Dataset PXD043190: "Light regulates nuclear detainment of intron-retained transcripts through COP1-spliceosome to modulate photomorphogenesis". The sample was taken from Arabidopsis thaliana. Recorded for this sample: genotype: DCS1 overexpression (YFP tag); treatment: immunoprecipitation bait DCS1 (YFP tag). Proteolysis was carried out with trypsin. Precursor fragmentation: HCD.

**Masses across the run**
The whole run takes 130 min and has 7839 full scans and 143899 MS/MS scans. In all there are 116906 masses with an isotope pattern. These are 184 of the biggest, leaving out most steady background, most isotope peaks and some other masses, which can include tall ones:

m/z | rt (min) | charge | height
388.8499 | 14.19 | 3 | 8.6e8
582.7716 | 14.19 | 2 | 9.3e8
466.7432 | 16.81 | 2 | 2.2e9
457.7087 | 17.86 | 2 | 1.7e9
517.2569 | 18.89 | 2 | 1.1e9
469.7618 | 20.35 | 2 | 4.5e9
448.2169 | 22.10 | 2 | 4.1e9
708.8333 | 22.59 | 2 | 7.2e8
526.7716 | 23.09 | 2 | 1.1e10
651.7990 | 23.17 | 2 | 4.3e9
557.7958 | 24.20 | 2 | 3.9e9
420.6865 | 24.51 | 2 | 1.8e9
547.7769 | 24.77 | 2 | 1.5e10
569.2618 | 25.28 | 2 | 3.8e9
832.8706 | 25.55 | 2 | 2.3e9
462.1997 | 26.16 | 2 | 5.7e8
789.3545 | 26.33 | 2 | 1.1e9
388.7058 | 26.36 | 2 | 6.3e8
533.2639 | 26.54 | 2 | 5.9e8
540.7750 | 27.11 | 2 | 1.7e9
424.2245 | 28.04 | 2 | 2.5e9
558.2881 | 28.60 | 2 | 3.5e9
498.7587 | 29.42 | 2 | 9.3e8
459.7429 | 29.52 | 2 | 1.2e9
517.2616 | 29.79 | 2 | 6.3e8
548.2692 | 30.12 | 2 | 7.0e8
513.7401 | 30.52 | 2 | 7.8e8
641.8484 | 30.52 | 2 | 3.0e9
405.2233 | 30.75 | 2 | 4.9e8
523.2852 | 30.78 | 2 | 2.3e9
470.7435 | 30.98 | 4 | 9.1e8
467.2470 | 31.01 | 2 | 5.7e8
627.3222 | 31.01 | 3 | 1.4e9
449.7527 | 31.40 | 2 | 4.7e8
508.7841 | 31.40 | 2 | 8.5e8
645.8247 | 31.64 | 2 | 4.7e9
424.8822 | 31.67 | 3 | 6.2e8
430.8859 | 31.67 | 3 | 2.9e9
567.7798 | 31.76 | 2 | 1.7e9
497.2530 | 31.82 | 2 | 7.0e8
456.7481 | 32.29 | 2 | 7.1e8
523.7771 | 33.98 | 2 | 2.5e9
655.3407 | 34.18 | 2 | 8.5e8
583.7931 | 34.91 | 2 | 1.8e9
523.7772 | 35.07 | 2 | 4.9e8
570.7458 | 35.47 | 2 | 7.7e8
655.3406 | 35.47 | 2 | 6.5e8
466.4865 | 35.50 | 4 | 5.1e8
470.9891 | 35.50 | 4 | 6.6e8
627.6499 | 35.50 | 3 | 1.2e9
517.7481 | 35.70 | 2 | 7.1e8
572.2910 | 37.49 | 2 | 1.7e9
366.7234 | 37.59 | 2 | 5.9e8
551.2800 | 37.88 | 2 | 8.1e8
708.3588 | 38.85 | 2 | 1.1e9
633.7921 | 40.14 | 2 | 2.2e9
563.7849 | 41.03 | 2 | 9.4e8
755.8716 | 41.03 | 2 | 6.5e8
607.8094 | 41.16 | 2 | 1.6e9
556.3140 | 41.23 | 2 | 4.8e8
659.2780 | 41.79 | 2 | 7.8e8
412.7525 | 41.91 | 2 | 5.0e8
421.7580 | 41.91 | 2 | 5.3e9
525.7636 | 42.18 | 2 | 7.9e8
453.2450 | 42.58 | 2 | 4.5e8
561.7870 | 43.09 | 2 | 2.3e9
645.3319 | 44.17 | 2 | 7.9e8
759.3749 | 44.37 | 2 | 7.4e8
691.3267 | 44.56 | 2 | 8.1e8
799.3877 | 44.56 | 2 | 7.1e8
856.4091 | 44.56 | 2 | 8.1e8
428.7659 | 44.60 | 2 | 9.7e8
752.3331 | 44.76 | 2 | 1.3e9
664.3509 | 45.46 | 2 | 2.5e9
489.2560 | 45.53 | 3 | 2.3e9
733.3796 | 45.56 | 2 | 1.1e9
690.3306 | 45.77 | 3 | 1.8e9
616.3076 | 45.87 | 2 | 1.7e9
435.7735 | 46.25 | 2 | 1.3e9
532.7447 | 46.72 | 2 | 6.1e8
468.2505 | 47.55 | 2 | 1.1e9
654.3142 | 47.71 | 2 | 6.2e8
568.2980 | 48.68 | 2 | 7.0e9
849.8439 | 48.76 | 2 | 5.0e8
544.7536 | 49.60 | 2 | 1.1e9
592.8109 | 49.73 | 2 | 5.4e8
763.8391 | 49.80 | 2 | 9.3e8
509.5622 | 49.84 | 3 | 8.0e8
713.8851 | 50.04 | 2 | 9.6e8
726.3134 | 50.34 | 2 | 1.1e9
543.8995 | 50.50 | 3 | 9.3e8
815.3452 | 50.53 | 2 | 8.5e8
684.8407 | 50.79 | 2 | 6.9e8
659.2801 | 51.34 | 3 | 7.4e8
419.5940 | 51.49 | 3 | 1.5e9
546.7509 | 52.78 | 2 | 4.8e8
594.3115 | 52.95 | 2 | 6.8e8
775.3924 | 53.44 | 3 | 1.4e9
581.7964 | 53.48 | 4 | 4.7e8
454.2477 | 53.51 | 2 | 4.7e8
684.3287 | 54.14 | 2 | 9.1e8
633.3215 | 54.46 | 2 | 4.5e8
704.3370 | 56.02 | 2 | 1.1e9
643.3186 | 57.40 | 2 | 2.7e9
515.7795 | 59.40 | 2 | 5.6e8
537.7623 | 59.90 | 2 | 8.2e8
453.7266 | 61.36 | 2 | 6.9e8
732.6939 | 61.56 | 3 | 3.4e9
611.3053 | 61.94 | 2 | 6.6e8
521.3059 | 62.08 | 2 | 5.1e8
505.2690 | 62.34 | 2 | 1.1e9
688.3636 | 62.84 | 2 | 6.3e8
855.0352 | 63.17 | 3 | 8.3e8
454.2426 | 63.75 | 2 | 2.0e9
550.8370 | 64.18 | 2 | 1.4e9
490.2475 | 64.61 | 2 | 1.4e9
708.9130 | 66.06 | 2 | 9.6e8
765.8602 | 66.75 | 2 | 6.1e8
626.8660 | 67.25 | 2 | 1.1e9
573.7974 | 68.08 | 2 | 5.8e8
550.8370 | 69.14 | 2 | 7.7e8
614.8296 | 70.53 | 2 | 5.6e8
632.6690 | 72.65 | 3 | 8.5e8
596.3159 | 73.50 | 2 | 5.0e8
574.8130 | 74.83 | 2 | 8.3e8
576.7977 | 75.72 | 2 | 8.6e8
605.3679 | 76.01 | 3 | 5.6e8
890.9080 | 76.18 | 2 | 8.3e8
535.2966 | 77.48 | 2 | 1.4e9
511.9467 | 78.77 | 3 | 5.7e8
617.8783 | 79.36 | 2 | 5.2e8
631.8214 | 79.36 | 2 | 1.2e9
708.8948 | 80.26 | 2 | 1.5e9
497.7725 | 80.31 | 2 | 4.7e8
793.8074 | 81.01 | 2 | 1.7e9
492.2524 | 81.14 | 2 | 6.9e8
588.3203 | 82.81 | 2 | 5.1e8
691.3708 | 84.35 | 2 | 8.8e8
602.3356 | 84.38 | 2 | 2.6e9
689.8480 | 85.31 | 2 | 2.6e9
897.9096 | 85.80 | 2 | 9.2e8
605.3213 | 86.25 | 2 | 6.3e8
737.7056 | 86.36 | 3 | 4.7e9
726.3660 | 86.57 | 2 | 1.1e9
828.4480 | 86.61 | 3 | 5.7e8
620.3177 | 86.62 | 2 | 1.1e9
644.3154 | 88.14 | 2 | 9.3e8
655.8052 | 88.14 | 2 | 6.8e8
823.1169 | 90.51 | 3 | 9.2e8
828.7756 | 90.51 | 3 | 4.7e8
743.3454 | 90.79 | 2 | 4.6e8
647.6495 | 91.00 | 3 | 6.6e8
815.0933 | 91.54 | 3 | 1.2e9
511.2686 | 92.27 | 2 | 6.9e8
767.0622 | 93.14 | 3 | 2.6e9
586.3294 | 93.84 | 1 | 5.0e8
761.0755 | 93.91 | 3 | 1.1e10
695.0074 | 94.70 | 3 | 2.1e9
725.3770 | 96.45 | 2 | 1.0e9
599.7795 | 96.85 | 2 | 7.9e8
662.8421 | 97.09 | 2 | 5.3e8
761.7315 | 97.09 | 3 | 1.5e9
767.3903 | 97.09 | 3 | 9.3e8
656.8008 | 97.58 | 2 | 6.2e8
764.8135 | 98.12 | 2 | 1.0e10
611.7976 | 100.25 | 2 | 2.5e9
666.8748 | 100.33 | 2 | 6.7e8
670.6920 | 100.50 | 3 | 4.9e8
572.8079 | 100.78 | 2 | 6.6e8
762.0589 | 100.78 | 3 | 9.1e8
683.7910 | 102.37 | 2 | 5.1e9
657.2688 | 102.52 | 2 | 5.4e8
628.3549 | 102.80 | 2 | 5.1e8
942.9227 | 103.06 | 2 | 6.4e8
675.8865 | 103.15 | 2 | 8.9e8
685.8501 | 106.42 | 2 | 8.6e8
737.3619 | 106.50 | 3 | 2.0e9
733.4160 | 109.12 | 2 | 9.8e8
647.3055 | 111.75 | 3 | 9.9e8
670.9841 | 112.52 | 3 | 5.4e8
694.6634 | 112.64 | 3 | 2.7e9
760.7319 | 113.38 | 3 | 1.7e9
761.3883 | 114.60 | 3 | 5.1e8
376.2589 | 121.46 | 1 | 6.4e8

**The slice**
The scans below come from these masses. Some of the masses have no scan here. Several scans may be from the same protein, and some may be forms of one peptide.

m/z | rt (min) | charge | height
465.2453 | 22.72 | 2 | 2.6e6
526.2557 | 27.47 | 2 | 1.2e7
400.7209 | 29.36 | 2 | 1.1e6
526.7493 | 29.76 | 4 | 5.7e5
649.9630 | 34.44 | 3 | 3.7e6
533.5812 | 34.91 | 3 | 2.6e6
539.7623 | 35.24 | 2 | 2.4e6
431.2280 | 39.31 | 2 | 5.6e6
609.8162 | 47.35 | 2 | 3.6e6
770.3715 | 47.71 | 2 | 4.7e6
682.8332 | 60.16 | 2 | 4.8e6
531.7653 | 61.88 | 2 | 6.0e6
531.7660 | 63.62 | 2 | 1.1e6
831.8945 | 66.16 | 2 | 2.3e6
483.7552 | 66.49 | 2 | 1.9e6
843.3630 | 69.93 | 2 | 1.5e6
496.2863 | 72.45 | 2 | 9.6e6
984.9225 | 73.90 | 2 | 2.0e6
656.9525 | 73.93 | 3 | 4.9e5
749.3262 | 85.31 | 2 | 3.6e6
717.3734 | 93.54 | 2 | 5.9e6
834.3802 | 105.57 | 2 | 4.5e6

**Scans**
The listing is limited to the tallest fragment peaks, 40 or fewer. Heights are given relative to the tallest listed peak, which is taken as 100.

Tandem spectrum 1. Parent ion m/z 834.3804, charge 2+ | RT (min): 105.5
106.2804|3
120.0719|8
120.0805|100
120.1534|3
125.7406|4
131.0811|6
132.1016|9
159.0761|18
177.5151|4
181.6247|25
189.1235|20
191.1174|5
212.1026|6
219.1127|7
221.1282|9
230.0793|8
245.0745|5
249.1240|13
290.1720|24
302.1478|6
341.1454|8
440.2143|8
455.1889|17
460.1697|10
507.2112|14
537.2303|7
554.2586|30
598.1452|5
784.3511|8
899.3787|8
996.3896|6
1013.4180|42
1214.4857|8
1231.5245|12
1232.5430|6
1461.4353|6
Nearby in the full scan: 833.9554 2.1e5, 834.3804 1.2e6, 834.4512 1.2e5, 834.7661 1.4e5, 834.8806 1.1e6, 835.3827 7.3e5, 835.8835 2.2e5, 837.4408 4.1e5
Best hit: NPDQVTENDFAFTGL
Confidence in the match: 0.99
Peak identities:
120.0805 imm F
1013.4180 b9
554.2586 b5
290.1720 y3
189.1235 y2
159.0761 int TG
455.1889 b4
249.1240 int FT
1231.5245 b11
460.1697 int TEND
132.1016 y1
221.1282 int FT-CO
341.1454 int PDQ
784.3511 b7
440.2143 int PDQV
230.0793 int ND
1214.4857 b11-NH3
219.1127 int FA
537.2303 b5-NH3
996.3896 b9-NH3
212.1026 b2
131.0811 int TG-CO
191.1174 int FA-CO

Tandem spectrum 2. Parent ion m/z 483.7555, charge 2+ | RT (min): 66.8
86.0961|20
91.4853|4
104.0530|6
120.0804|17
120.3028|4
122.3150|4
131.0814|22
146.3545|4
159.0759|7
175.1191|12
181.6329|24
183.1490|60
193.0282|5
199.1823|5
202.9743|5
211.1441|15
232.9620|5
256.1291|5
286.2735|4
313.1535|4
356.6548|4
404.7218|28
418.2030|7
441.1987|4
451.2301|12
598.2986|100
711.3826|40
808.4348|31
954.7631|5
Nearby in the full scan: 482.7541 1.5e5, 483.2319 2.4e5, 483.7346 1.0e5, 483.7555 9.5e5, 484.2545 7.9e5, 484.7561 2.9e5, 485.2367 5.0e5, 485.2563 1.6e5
Best hit: SAPIFFER
Confidence in the match: 0.99
Peak identities:
598.2986 y4
183.1490 int PI-CO
711.3826 y5
808.4348 y6
404.7218 y6++
131.0814 a2
86.0961 imm L/I
120.0804 imm F
211.1441 int PI
451.2301 y3
175.1191 y1
159.0759 b2
256.1291 b3

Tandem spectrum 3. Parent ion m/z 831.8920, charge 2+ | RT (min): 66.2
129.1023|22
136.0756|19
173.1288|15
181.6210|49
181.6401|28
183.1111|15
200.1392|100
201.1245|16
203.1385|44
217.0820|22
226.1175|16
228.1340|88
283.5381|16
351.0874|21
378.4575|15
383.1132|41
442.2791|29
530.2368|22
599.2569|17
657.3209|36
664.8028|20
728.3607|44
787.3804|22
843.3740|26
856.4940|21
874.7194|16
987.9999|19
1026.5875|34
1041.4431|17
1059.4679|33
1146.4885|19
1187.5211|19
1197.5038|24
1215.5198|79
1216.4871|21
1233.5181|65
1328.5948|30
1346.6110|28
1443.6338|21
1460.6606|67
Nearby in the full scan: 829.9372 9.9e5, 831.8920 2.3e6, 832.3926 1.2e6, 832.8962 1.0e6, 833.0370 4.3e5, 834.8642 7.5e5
Best hit: DKDGLQADTDSSINIA
Confidence in the match: 0.99
Peak identities:
200.1392 int IN-CO
228.1340 int IN
1215.5198 b12-H2O
1460.6606 b14
1233.5181 b12
203.1385 y2
728.3607 b7
657.3209 b6
1059.4679 b10
1328.5948 b13-H2O
1346.6110 b13
843.3740 b8
787.3804 b15++
217.0820 int DT
530.2368 b10++
1443.6338 b14-NH3
1216.4871 b12-NH3
664.8028 b13-H2O++
1146.4885 b11
1041.4431 b10-H2O
226.1175 b2-H2O
201.1245 int SI
173.1288 int SI-CO

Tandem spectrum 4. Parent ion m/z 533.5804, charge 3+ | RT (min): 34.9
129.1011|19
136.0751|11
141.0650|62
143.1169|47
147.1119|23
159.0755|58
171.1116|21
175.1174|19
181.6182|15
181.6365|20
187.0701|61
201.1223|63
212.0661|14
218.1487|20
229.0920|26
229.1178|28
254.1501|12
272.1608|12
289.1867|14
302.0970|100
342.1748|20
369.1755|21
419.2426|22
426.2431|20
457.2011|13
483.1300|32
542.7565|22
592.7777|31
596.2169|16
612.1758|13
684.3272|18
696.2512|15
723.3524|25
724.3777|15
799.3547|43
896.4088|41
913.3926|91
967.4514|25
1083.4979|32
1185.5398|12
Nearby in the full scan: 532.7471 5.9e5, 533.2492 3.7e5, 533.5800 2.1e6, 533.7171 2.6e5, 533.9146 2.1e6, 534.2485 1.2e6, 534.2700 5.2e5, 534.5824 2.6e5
Best hit: ADDLTGINDEEHAAK
Confidence in the match: 0.99
Peak identities:
302.0970 b3
913.3926 y8
201.1223 y2-NH3
187.0701 b2
159.0755 a2
143.1169 int GI-CO
799.3547 y7
1083.4979 y10
592.7777 y11++
229.1178 int DL
147.1119 y1
171.1116 int GI
218.1487 y2
426.2431 y4
129.1011 y1-H2O
684.3272 y6
289.1867 y3
457.2011 y8++
272.1608 y3-NH3

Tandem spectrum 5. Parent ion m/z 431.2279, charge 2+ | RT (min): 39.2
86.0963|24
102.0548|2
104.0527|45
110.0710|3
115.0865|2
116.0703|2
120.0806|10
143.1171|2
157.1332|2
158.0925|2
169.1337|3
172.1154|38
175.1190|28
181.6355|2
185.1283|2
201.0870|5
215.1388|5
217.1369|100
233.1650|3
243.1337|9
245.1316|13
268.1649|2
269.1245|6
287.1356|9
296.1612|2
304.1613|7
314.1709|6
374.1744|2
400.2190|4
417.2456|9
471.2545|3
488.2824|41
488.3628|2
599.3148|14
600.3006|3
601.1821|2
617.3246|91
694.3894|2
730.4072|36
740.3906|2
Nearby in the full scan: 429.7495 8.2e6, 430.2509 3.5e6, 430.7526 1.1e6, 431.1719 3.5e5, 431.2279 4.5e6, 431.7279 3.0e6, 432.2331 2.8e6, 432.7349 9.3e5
Best hit: MLEAIER
Confidence in the match: 0.99
Peak identities:
217.1369 a2
617.3246 y5
104.0527 imm M
488.2824 y4
730.4072 y6
175.1190 y1
86.0963 imm L/I
599.3148 y5-H2O
245.1316 b2
287.1356 y2-NH3
417.2456 y3
243.1337 int LE
304.1613 y2
314.1709 int LEA
201.0870 int EA
215.1388 int LE-CO
400.2190 y3-NH3
600.3006 y5-NH3
471.2545 y4-NH3
102.0548 imm E
158.0925 y1-NH3
157.1332 int AI-CO
374.1744 b3
185.1283 int AI
296.1612 int LEA-H2O

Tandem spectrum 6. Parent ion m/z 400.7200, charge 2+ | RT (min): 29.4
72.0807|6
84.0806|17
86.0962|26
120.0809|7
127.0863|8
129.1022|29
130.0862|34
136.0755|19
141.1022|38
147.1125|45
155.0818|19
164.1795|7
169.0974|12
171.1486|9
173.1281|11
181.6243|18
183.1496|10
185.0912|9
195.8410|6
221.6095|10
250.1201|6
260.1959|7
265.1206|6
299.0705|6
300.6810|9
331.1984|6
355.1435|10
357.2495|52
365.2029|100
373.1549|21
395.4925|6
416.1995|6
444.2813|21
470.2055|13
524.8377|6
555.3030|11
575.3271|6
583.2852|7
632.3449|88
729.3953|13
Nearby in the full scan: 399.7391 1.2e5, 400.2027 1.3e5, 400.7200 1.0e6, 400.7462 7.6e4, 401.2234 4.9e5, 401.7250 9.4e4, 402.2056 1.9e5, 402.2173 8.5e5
Best hit: APGMSPLK
Confidence in the match: 0.99
Peak identities:
365.2029 y7++
632.3449 y6
357.2495 y3
147.1125 y1
141.1022 a2
130.0862 y1-NH3
129.1022 y1-H2O
86.0962 imm L/I
444.2813 y4
373.1549 int PGMS
155.0818 int PG
84.0806 imm K-NH3
470.2055 int PGMSP
729.3953 y7
169.0974 b2
185.0912 int SP
127.0863 int PG-CO
260.1959 y2
575.3271 y5

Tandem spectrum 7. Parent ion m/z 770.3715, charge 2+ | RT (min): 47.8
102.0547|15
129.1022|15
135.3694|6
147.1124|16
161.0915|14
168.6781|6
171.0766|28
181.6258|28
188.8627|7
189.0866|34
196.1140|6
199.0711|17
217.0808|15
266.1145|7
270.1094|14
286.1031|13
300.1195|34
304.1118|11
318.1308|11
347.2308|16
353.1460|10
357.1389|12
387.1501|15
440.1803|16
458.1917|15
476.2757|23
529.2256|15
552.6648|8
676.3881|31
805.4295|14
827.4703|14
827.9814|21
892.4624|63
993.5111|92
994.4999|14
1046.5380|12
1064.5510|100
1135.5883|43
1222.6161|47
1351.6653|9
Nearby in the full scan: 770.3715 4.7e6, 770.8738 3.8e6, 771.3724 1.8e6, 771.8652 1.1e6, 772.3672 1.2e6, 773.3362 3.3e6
Best hit: TSESAATSESIESLK
Confidence in the match: 0.99
Peak identities:
1064.5510 y10
993.5111 y9
892.4624 y8
1222.6161 y12
1135.5883 y11
189.0866 b2
300.1195 b3-H2O
676.3881 y6
171.0766 b2-H2O
476.2757 y4
199.0711 int SE-H2O
347.2308 y3
147.1124 y1
387.1501 b4-H2O
102.0547 imm E
458.1917 b5-H2O
129.1022 y1-H2O
529.2256 b6-H2O
217.0808 int SE
805.4295 y7
161.0915 a2
286.1031 int SES-H2O
1046.5380 y10-H2O
318.1308 b3
304.1118 int SES
1351.6653 y13

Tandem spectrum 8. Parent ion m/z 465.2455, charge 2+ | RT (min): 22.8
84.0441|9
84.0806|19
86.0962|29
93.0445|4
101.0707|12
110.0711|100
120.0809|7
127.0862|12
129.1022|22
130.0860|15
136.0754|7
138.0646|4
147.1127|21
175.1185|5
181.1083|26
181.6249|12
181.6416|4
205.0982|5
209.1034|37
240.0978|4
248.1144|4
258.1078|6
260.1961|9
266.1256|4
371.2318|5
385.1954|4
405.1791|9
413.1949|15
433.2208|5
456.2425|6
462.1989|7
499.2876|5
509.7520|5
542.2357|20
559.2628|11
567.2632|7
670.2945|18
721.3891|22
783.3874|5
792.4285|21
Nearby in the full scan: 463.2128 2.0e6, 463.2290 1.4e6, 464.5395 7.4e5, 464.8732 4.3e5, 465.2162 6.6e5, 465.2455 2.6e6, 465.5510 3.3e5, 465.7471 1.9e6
Best hit: HAGFEQLK
Confidence in the match: 0.99
Peak identities:
110.0711 imm H
209.1034 b2
86.0962 imm L/I
181.1083 a2
129.1022 y1-H2O
721.3891 y6
792.4285 y7
147.1127 y1
542.2357 b5
84.0806 imm K-NH3
670.2945 b6
413.1949 b4
130.0860 y1-NH3
101.0707 imm Q
84.0441 imm E-H2O
260.1961 y2
405.1791 int FEQ
120.0809 imm F
462.1989 int GFEQ
456.2425 precursor-H2O++
258.1078 int EQ
499.2876 y4-H2O
205.0982 int GF
783.3874 b7
371.2318 y3-NH3
240.0978 int EQ-H2O
248.1144 b3-H2O
266.1256 b3

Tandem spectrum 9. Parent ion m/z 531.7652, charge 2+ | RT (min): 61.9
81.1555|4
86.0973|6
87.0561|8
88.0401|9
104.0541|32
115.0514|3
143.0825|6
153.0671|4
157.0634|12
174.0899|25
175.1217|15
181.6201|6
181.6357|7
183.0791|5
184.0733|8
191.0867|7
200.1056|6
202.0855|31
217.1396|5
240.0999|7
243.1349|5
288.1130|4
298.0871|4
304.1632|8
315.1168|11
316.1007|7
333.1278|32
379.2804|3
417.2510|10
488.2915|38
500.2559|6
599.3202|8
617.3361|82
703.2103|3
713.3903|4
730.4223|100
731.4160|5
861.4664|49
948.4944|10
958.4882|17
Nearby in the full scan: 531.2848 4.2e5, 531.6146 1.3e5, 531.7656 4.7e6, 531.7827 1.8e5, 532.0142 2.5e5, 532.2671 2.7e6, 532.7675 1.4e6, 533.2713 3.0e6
Compared with scan 5, the neutral mass is about 201.07 Da heavier. Recurring here: that scan's y1, y2, y3, y4, y5 and y6.
Best hit: NSMLEAIER
Confidence in the match: 0.99
Peak identities:
730.4223 y6
617.3361 y5
861.4664 y7
488.2915 y4
333.1278 b3
104.0541 imm M
202.0855 b2
174.0899 a2
175.1217 y1
315.1168 b3-H2O
417.2510 y3
948.4944 y8
599.3202 y5-H2O
87.0561 a1
184.0733 b2-H2O
304.1632 y2
316.1007 b3-NH3
86.0973 imm L/I
713.3903 y6-NH3

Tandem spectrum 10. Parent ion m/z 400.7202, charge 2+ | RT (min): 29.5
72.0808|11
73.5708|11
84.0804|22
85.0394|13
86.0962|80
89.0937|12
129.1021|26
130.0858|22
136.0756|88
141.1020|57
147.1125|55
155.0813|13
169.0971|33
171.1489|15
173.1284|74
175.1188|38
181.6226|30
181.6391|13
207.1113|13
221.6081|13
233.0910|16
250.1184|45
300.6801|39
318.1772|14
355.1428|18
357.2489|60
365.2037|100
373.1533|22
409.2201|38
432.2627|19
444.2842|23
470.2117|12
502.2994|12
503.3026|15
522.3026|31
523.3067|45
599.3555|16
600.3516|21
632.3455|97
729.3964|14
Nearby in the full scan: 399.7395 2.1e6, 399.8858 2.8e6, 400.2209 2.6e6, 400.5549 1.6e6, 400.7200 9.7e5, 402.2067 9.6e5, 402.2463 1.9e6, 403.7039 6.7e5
The same precursor as scan 6 and at about the same time. Recurring here: that scan's b2, y1, y3, y4, y6, y7 and y7++.
Best hit: APGMSPLK
Confidence in the match: 0.98
Peak identities:
365.2037 y7++
632.3455 y6
86.0962 imm L/I
357.2489 y3
141.1020 a2
147.1125 y1
169.0971 b2
129.1021 y1-H2O
444.2842 y4
84.0804 imm K-NH3
130.0858 y1-NH3
373.1533 int PGMS
729.3964 y7
155.0813 int PG

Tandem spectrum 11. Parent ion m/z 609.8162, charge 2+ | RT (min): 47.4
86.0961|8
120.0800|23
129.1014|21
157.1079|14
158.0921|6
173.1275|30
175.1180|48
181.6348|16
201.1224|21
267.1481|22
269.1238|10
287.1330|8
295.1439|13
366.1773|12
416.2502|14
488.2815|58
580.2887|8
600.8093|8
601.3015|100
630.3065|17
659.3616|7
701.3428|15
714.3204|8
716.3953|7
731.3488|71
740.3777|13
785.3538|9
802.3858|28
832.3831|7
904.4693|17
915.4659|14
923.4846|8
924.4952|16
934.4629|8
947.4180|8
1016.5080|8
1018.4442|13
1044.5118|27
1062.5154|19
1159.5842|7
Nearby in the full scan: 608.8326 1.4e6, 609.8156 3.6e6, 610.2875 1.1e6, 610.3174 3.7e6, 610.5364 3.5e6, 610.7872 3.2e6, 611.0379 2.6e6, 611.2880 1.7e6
Best hit: RQSMLDAIER
Confidence in the match: 0.99
Peak identities:
601.3015 precursor-NH3++
731.3488 b6
488.2815 y4
175.1180 y1
802.3858 b7
1044.5118 b9
1062.5154 y9
157.1079 y1-H2O
915.4659 b8
366.1773 b6++
785.3538 b7-NH3
86.0961 imm L/I
934.4629 y8
287.1330 y2-NH3
600.8093 precursor-H2O++
714.3204 b6-NH3
716.3953 y6
158.0921 y1-NH3

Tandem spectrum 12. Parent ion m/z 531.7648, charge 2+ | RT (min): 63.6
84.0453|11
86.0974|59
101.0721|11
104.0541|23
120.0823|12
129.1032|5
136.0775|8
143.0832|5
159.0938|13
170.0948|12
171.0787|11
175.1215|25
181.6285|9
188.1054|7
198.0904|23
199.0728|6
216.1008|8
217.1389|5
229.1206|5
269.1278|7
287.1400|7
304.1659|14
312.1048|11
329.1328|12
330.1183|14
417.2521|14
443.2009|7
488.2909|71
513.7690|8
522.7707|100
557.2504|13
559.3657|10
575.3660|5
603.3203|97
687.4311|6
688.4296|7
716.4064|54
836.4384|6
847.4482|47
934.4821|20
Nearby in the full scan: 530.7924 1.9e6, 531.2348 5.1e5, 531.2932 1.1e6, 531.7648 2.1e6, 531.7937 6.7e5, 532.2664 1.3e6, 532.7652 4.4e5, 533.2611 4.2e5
Compared with scan 11, the neutral mass is about 156.10 Da lighter. Recurring here: scan 11's y1, y4, y6 and y8.
Best hit: QSMLDAIER
Confidence in the match: 0.99
Peak identities:
522.7707 precursor-H2O++
603.3203 y5
488.2909 y4
86.0974 imm L/I
716.4064 y6
847.4482 y7
175.1215 y1
198.0904 b2-H2O
104.0541 imm M
934.4821 y8
304.1659 y2
417.2521 y3
330.1183 b3-NH3
557.2504 b5-H2O
329.1328 b3-H2O
101.0721 a1
84.0453 imm E-H2O
216.1008 b2
188.1054 a2
287.1400 y2-NH3
443.2009 b4-NH3
199.0728 b2-NH3
229.1206 int LD

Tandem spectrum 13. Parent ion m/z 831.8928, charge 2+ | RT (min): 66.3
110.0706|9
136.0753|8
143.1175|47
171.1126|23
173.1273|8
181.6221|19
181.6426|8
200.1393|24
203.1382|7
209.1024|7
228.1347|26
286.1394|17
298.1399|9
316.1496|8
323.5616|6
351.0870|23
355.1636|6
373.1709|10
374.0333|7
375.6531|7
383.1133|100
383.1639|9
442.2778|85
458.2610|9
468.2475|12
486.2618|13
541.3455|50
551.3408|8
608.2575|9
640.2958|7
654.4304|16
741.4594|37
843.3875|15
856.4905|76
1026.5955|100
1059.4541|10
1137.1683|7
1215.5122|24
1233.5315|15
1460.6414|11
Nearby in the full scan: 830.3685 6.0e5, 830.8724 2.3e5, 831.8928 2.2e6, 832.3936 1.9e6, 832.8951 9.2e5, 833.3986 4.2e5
Same precursor as scan 3 and at about the same time. Shared peaks include scan 3's b8, b10, b12, b14 and y2.
Best hit: DKDGLQADTDSSINIA
Confidence in the match: 0.85
Peak identities:
1215.5122 b12-H2O
1233.5315 b12
843.3875 b8
1460.6414 b14
1059.4541 b10
608.2575 b12-H2O++
640.2958 b6-NH3
203.1382 y2

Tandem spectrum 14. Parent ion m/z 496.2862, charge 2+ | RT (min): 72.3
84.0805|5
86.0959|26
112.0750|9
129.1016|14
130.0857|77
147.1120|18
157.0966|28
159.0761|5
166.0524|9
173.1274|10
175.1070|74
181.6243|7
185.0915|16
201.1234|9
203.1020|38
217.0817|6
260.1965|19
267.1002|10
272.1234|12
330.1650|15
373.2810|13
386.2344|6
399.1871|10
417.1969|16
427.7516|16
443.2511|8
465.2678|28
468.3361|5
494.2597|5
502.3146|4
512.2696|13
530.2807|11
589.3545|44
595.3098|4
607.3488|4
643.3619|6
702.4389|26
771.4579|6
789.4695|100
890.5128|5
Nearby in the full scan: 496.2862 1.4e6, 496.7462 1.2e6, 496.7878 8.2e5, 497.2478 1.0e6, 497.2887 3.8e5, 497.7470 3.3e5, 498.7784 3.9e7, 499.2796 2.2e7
Best hit: TTSLSELLK
Confidence in the match: 0.99
Peak identities:
789.4695 y7
130.0857 y1-NH3
175.1070 a2
589.3545 y5
203.1020 b2
702.4389 y6
86.0959 imm L/I
260.1965 y2
147.1120 y1
185.0915 b2-H2O
417.1969 int SLSE
330.1650 int LSE
129.1016 y1-H2O
373.2810 y3
272.1234 b3-H2O
173.1274 int SL-CO
201.1234 int SL
443.2511 int LSEL
771.4579 y7-H2O
386.2344 y7-H2O++
217.0817 int SE
890.5128 y8
84.0805 imm K-NH3

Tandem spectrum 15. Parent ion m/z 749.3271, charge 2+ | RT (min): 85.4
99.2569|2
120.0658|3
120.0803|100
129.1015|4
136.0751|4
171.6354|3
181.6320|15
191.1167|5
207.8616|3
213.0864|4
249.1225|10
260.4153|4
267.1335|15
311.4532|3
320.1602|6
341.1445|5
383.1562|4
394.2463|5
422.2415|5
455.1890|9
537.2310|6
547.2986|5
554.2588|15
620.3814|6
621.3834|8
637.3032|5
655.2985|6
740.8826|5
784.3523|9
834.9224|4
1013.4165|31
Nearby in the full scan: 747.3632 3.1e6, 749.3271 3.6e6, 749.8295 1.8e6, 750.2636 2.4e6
Relative to scan 1, this peptide measures about 170.11 Da lighter. Shared peaks include that scan's b4, b5, b7 and b9. Moved by the same mass: scan 1's y3 to 120.0658 (y1 here).
Best hit: NPDQVTENDFAFT
Confidence in the match: 0.99
Peak identities:
120.0803 imm F
1013.4165 b9
267.1335 y2
554.2588 b5
249.1225 y2-H2O
455.1890 b4
784.3523 b7
537.2310 b5-NH3
655.2985 b6
320.1602 y3-H2O
637.3032 b6-H2O
341.1445 int PDQ
213.0864 int PD
120.0658 y1

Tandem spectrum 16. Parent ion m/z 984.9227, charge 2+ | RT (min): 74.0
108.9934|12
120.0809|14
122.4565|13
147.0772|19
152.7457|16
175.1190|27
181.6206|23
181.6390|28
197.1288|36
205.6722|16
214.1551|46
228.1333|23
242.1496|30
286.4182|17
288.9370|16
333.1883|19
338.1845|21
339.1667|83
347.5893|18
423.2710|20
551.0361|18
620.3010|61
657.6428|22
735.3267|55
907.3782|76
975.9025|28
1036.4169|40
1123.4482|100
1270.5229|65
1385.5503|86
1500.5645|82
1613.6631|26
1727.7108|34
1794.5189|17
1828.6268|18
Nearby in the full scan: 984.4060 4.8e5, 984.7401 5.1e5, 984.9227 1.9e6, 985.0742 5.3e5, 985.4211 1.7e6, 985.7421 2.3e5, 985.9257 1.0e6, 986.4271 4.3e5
Best hit: QLNLDDFSEGDDSAESAR
Confidence in the match: 0.99
Peak identities:
1123.4482 y11
1385.5503 y13
339.1667 b3-NH3
1500.5645 y14
907.3782 y9
1270.5229 y12
620.3010 y6
735.3267 y7
214.1551 a2
1036.4169 y10
1727.7108 y16
242.1496 b2
175.1190 y1
1613.6631 y15
228.1333 int LN
338.1845 b3-H2O
333.1883 y3
120.0809 imm F

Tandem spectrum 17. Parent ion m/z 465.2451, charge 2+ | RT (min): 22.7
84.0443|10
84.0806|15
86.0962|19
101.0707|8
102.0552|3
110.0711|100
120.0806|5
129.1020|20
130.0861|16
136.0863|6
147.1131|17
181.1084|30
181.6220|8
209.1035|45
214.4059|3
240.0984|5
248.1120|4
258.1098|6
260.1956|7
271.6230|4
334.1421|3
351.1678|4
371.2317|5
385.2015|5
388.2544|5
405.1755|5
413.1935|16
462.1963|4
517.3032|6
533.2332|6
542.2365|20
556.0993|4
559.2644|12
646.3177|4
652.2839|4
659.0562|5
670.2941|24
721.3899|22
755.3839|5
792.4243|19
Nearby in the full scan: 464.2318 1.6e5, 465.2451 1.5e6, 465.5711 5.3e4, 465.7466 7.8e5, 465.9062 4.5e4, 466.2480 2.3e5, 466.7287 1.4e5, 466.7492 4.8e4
Same precursor as scan 8 and at about the same time. Recurring here: scan 8's b2, b4, b5, b6, y1, y2, y6 and y7.
Best hit: HAGFEQLK
Confidence in the match: 0.99
Peak identities:
110.0711 imm H
209.1035 b2
181.1084 a2
670.2941 b6
721.3899 y6
542.2365 b5
129.1020 y1-H2O
86.0962 imm L/I
792.4243 y7
147.1131 y1
130.0861 y1-NH3
413.1935 b4
84.0806 imm K-NH3
84.0443 imm E-H2O
101.0707 imm Q
260.1956 y2
258.1098 int EQ
517.3032 y4
405.1755 int FEQ
385.2015 a4
371.2317 y3-NH3
120.0806 imm F
388.2544 y3
240.0984 int EQ-H2O
652.2839 b6-H2O
462.1963 int GFEQ
248.1120 b3-H2O
271.6230 b5++
334.1421 int GFE
102.0552 imm E

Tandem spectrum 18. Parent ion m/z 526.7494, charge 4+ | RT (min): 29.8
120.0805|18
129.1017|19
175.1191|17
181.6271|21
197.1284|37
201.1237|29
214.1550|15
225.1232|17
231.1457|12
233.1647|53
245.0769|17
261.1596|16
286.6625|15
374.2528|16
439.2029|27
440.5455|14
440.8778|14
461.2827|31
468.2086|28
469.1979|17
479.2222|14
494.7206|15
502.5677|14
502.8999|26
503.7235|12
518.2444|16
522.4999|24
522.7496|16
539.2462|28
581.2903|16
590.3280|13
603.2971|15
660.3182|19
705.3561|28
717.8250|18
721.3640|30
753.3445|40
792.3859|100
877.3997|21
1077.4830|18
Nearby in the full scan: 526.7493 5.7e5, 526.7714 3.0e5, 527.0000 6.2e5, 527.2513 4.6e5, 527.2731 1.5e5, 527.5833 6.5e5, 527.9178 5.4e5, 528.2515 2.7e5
Best hit: QLEDIADNKAEGDDESAKR
Confidence in the match: 0.99
Peak identities:
753.3445 y14++
461.2827 y4
705.3561 y6
539.2462 y10++
468.2086 b4-H2O
439.2029 y8++
522.4999 precursor-NH3++++
877.3997 y8
660.3182 y12++
717.8250 y13++
1077.4830 y10
469.1979 b4-NH3
175.1191 y1
245.0769 int ED
225.1232 b2-NH3
581.2903 b5-H2O
374.2528 y3
522.7496 precursor-NH3++++ 13C
494.7206 y9-H2O++
214.1550 a2
603.2971 y11++
286.6625 y5-H2O++
440.8778 y12+++ 13C
502.5677 y14+++
440.5455 y12+++
590.3280 y5
503.7235 y9++
231.1457 y4++

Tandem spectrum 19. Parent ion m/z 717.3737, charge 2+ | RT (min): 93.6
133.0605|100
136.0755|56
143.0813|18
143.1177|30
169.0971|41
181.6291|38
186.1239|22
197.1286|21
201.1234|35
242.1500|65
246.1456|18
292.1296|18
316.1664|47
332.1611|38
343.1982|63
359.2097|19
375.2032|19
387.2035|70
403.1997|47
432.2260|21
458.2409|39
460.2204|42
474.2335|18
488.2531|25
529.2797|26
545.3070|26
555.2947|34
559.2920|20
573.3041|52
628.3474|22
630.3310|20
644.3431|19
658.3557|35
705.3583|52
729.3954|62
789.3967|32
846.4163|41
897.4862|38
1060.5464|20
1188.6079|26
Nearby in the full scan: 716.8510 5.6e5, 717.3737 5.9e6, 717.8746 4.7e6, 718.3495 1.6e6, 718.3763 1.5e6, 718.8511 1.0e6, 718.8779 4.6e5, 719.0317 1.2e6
Best hit: AAVTPAFAPAYAGIN
Confidence in the match: 0.99
Peak identities:
133.0605 y1
387.2035 int PAFA
242.1500 b3
343.1982 b4
729.3954 b8
136.0755 imm Y
705.3583 y7
573.3041 int PAYAGI
403.1997 int APAY
316.1664 int PAF
460.2204 int PAYAG
897.4862 b10
332.1611 int PAY
658.3557 b7
555.2947 int PAFAPA
1188.6079 b13
1060.5464 b11
246.1456 y2
143.0813 b2
292.1296 int YAG

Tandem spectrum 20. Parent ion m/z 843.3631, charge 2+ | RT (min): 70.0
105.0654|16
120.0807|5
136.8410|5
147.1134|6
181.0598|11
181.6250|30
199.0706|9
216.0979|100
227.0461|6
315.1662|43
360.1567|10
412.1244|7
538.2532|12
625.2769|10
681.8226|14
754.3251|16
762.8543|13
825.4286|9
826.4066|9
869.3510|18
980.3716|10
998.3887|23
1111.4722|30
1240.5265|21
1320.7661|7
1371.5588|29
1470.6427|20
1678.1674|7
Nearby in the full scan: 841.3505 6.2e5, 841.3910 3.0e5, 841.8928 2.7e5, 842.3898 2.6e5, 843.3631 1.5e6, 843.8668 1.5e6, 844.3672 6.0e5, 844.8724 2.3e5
Best hit: SQVMELEDESDFEK
Confidence in the match: 0.99
Peak identities:
216.0979 b2
315.1662 b3
1111.4722 y9
1371.5588 y11
998.3887 y8
1240.5265 y10
1470.6427 y12
869.3510 y7
754.3251 y6
538.2532 y4
980.3716 y8-H2O
625.2769 y5
360.1567 int VME
199.0706 b2-NH3
147.1134 y1
120.0807 imm F

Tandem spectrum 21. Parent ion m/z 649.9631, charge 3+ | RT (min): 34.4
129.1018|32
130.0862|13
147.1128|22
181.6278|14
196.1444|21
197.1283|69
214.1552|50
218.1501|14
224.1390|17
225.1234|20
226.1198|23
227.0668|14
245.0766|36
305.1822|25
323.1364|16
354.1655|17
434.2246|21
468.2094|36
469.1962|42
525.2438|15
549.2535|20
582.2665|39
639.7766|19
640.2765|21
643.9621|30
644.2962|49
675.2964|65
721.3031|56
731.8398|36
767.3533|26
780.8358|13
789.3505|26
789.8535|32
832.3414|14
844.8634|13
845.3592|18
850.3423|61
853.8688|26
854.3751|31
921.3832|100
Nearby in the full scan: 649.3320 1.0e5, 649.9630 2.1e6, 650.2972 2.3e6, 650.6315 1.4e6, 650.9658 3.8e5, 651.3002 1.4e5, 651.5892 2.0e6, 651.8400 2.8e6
Compared with scan 18, this peptide measures about 156.10 Da lighter. Shifted by that mass: that scan's y3 to 218.1501 (y2 here), y4 to 305.1822 (y3 here), y5 to 434.2246 (y4 here), y6 to 549.2535 (y5 here), y8 to 721.3031 (y7 here).
Best hit: QLEDIADNKAEGDDESAK
Confidence in the match: 0.99
Peak identities:
921.3832 y9
675.2964 y13++
850.3423 y8
721.3031 y7
214.1552 a2
644.2962 precursor-NH3+++
469.1962 b4-NH3
582.2665 y11++
731.8398 y14++
245.0766 int ED
468.2094 b4-H2O
129.1018 y1-H2O
789.8535 y15++ 13C
854.3751 y16++ 13C
643.9621 precursor-H2O+++
767.3533 b7-H2O
853.8688 y16++
789.3505 y15++
305.1822 y3
147.1128 y1
640.2765 y12++ 13C
434.2246 y4
225.1234 b2-NH3
549.2535 y5
639.7766 y12++
845.3592 y16-NH3++
224.1390 b2-H2O
354.1655 b3-NH3
525.2438 y10++
227.0668 int ED-H2O
832.3414 y8-H2O
218.1501 y2
844.8634 y16-H2O++
780.8358 y15-NH3++
130.0862 y1-NH3

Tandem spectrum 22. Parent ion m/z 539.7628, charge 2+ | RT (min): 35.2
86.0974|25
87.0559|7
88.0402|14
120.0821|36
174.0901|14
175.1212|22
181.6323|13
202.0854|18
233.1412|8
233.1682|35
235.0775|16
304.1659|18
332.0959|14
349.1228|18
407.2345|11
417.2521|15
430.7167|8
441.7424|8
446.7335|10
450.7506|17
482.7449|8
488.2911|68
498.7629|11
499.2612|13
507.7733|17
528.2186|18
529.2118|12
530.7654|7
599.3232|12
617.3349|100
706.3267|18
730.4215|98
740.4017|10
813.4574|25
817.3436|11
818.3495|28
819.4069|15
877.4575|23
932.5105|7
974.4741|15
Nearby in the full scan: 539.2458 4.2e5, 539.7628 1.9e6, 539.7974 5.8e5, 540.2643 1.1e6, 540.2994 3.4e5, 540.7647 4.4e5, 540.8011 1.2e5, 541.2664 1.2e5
Against scan 9, the neutral mass is about 16.00 Da heavier. Recurring here: scan 9's b2, y1, y2, y3, y4, y5 and y6. Shifted by that mass: scan 9's b3 to 349.1228, y7 to 877.4575.
Best hit: NSM[Oxidation]LEAIER
Confidence in the match: 0.99
Peak identities:
617.3349 y5
730.4215 y6
488.2911 y4
86.0974 imm L/I
813.4574 y7-CH4SO
877.4575 y7
175.1212 y1
304.1659 y2
202.0854 b2
349.1228 b3
507.7733 precursor-CH4SO++
450.7506 y8-CH4SO++
235.0775 int SM[Oxidation]
417.2521 y3
332.0959 b3-NH3
174.0901 a2
599.3232 y5-H2O
430.7167 y7-NH3++
482.7449 y8++
87.0559 a1
530.7654 precursor-H2O++

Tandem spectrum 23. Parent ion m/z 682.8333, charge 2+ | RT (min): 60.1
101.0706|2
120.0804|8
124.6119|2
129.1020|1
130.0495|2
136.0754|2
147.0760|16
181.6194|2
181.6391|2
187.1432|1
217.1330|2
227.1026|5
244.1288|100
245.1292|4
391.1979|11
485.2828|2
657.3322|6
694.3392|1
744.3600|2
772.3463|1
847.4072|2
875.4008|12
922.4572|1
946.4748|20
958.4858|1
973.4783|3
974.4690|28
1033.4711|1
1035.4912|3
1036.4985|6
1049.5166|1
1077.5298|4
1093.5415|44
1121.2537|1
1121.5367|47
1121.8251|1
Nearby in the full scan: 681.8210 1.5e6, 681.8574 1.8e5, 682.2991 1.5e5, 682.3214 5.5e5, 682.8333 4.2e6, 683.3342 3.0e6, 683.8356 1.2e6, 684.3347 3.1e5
Best hit: TLNRGDSMVFPQ
Confidence in the match: 0.99
Peak identities:
244.1288 y2
1121.5367 b10
1093.5415 a10
974.4690 b9
946.4748 a9
147.0760 y1
875.4008 b8
391.1979 y3
120.0804 imm F
657.3322 b6
227.1026 y2-NH3
245.1292 int FP
847.4072 a8
130.0495 y1-NH3
217.1330 int FP-CO
485.2828 b4
101.0706 imm Q
744.3600 b7
187.1432 a2

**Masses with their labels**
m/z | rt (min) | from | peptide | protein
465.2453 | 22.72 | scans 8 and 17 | HAGFEQLK | NAI2
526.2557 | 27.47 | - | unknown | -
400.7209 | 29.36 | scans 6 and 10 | APGMSPLK | T19K24.17
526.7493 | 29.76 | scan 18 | QLEDIADNKAEGDDESAKR | NAI2
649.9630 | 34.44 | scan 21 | QLEDIADNKAEGDDESAK | NAI2
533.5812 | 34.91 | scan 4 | ADDLTGINDEEHAAK | NAI2
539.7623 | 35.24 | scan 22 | NSM[Oxidation]LEAIER | NAI2
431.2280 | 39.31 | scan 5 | MLEAIER | NAI2 (or a close relative)
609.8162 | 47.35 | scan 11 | RQSMLDAIER | NAI2
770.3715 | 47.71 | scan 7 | TSESAATSESIESLK | NAI2
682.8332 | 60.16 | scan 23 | TLNRGDSMVFPQ | GER3
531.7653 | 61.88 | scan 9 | NSMLEAIER | NAI2
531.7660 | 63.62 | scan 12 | QSMLDAIER | NAI2
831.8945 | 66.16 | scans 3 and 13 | DKDGLQADTDSSINIA | NAI2
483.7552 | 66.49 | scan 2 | SAPIFFER | Uncharacterized protein (F4JKZ9)
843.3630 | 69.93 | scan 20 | SQVMELEDESDFEK | Uncharacterized protein (F4JKZ9)
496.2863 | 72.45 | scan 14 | TTSLSELLK | NAI2
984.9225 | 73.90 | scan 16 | QLNLDDFSEGDDSAESAR | NAI2
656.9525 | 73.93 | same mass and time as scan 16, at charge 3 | QLNLDDFSEGDDSAESAR | NAI2
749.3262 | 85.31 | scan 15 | NPDQVTENDFAFT | GER3
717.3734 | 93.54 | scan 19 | AAVTPAFAPAYAGIN | GER3
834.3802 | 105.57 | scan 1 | NPDQVTENDFAFTGL | GER3

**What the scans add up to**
- Scans 1, 15, 19 and 23: 4 peptides of Germin-like protein subfamily 3 member 3 (GER3, P94072). These scans cover residues 43-57, 69-83 and 134-145 of its 211 residues.
- Scans 2 and 20: 2 peptides of Uncharacterized protein (DL4070W, F4JKZ9). These scans cover residues 54-67 and 114-121 of its 289 residues.
- Scans 3, 4, 5, 7, 8, 9, 11, 12, 13, 14, 16, 17, 18, 21 and 22: 12 peptides of TSA1-like protein (NAI2, Q9LSB4). These scans cover residues 151-157, 163-170, 209-223, 302-311, 322-340, 360-377, 379-387, 512-527, 577-591 and 719-727 of its 772 residues. 1 of the peptides could also come from a close relative.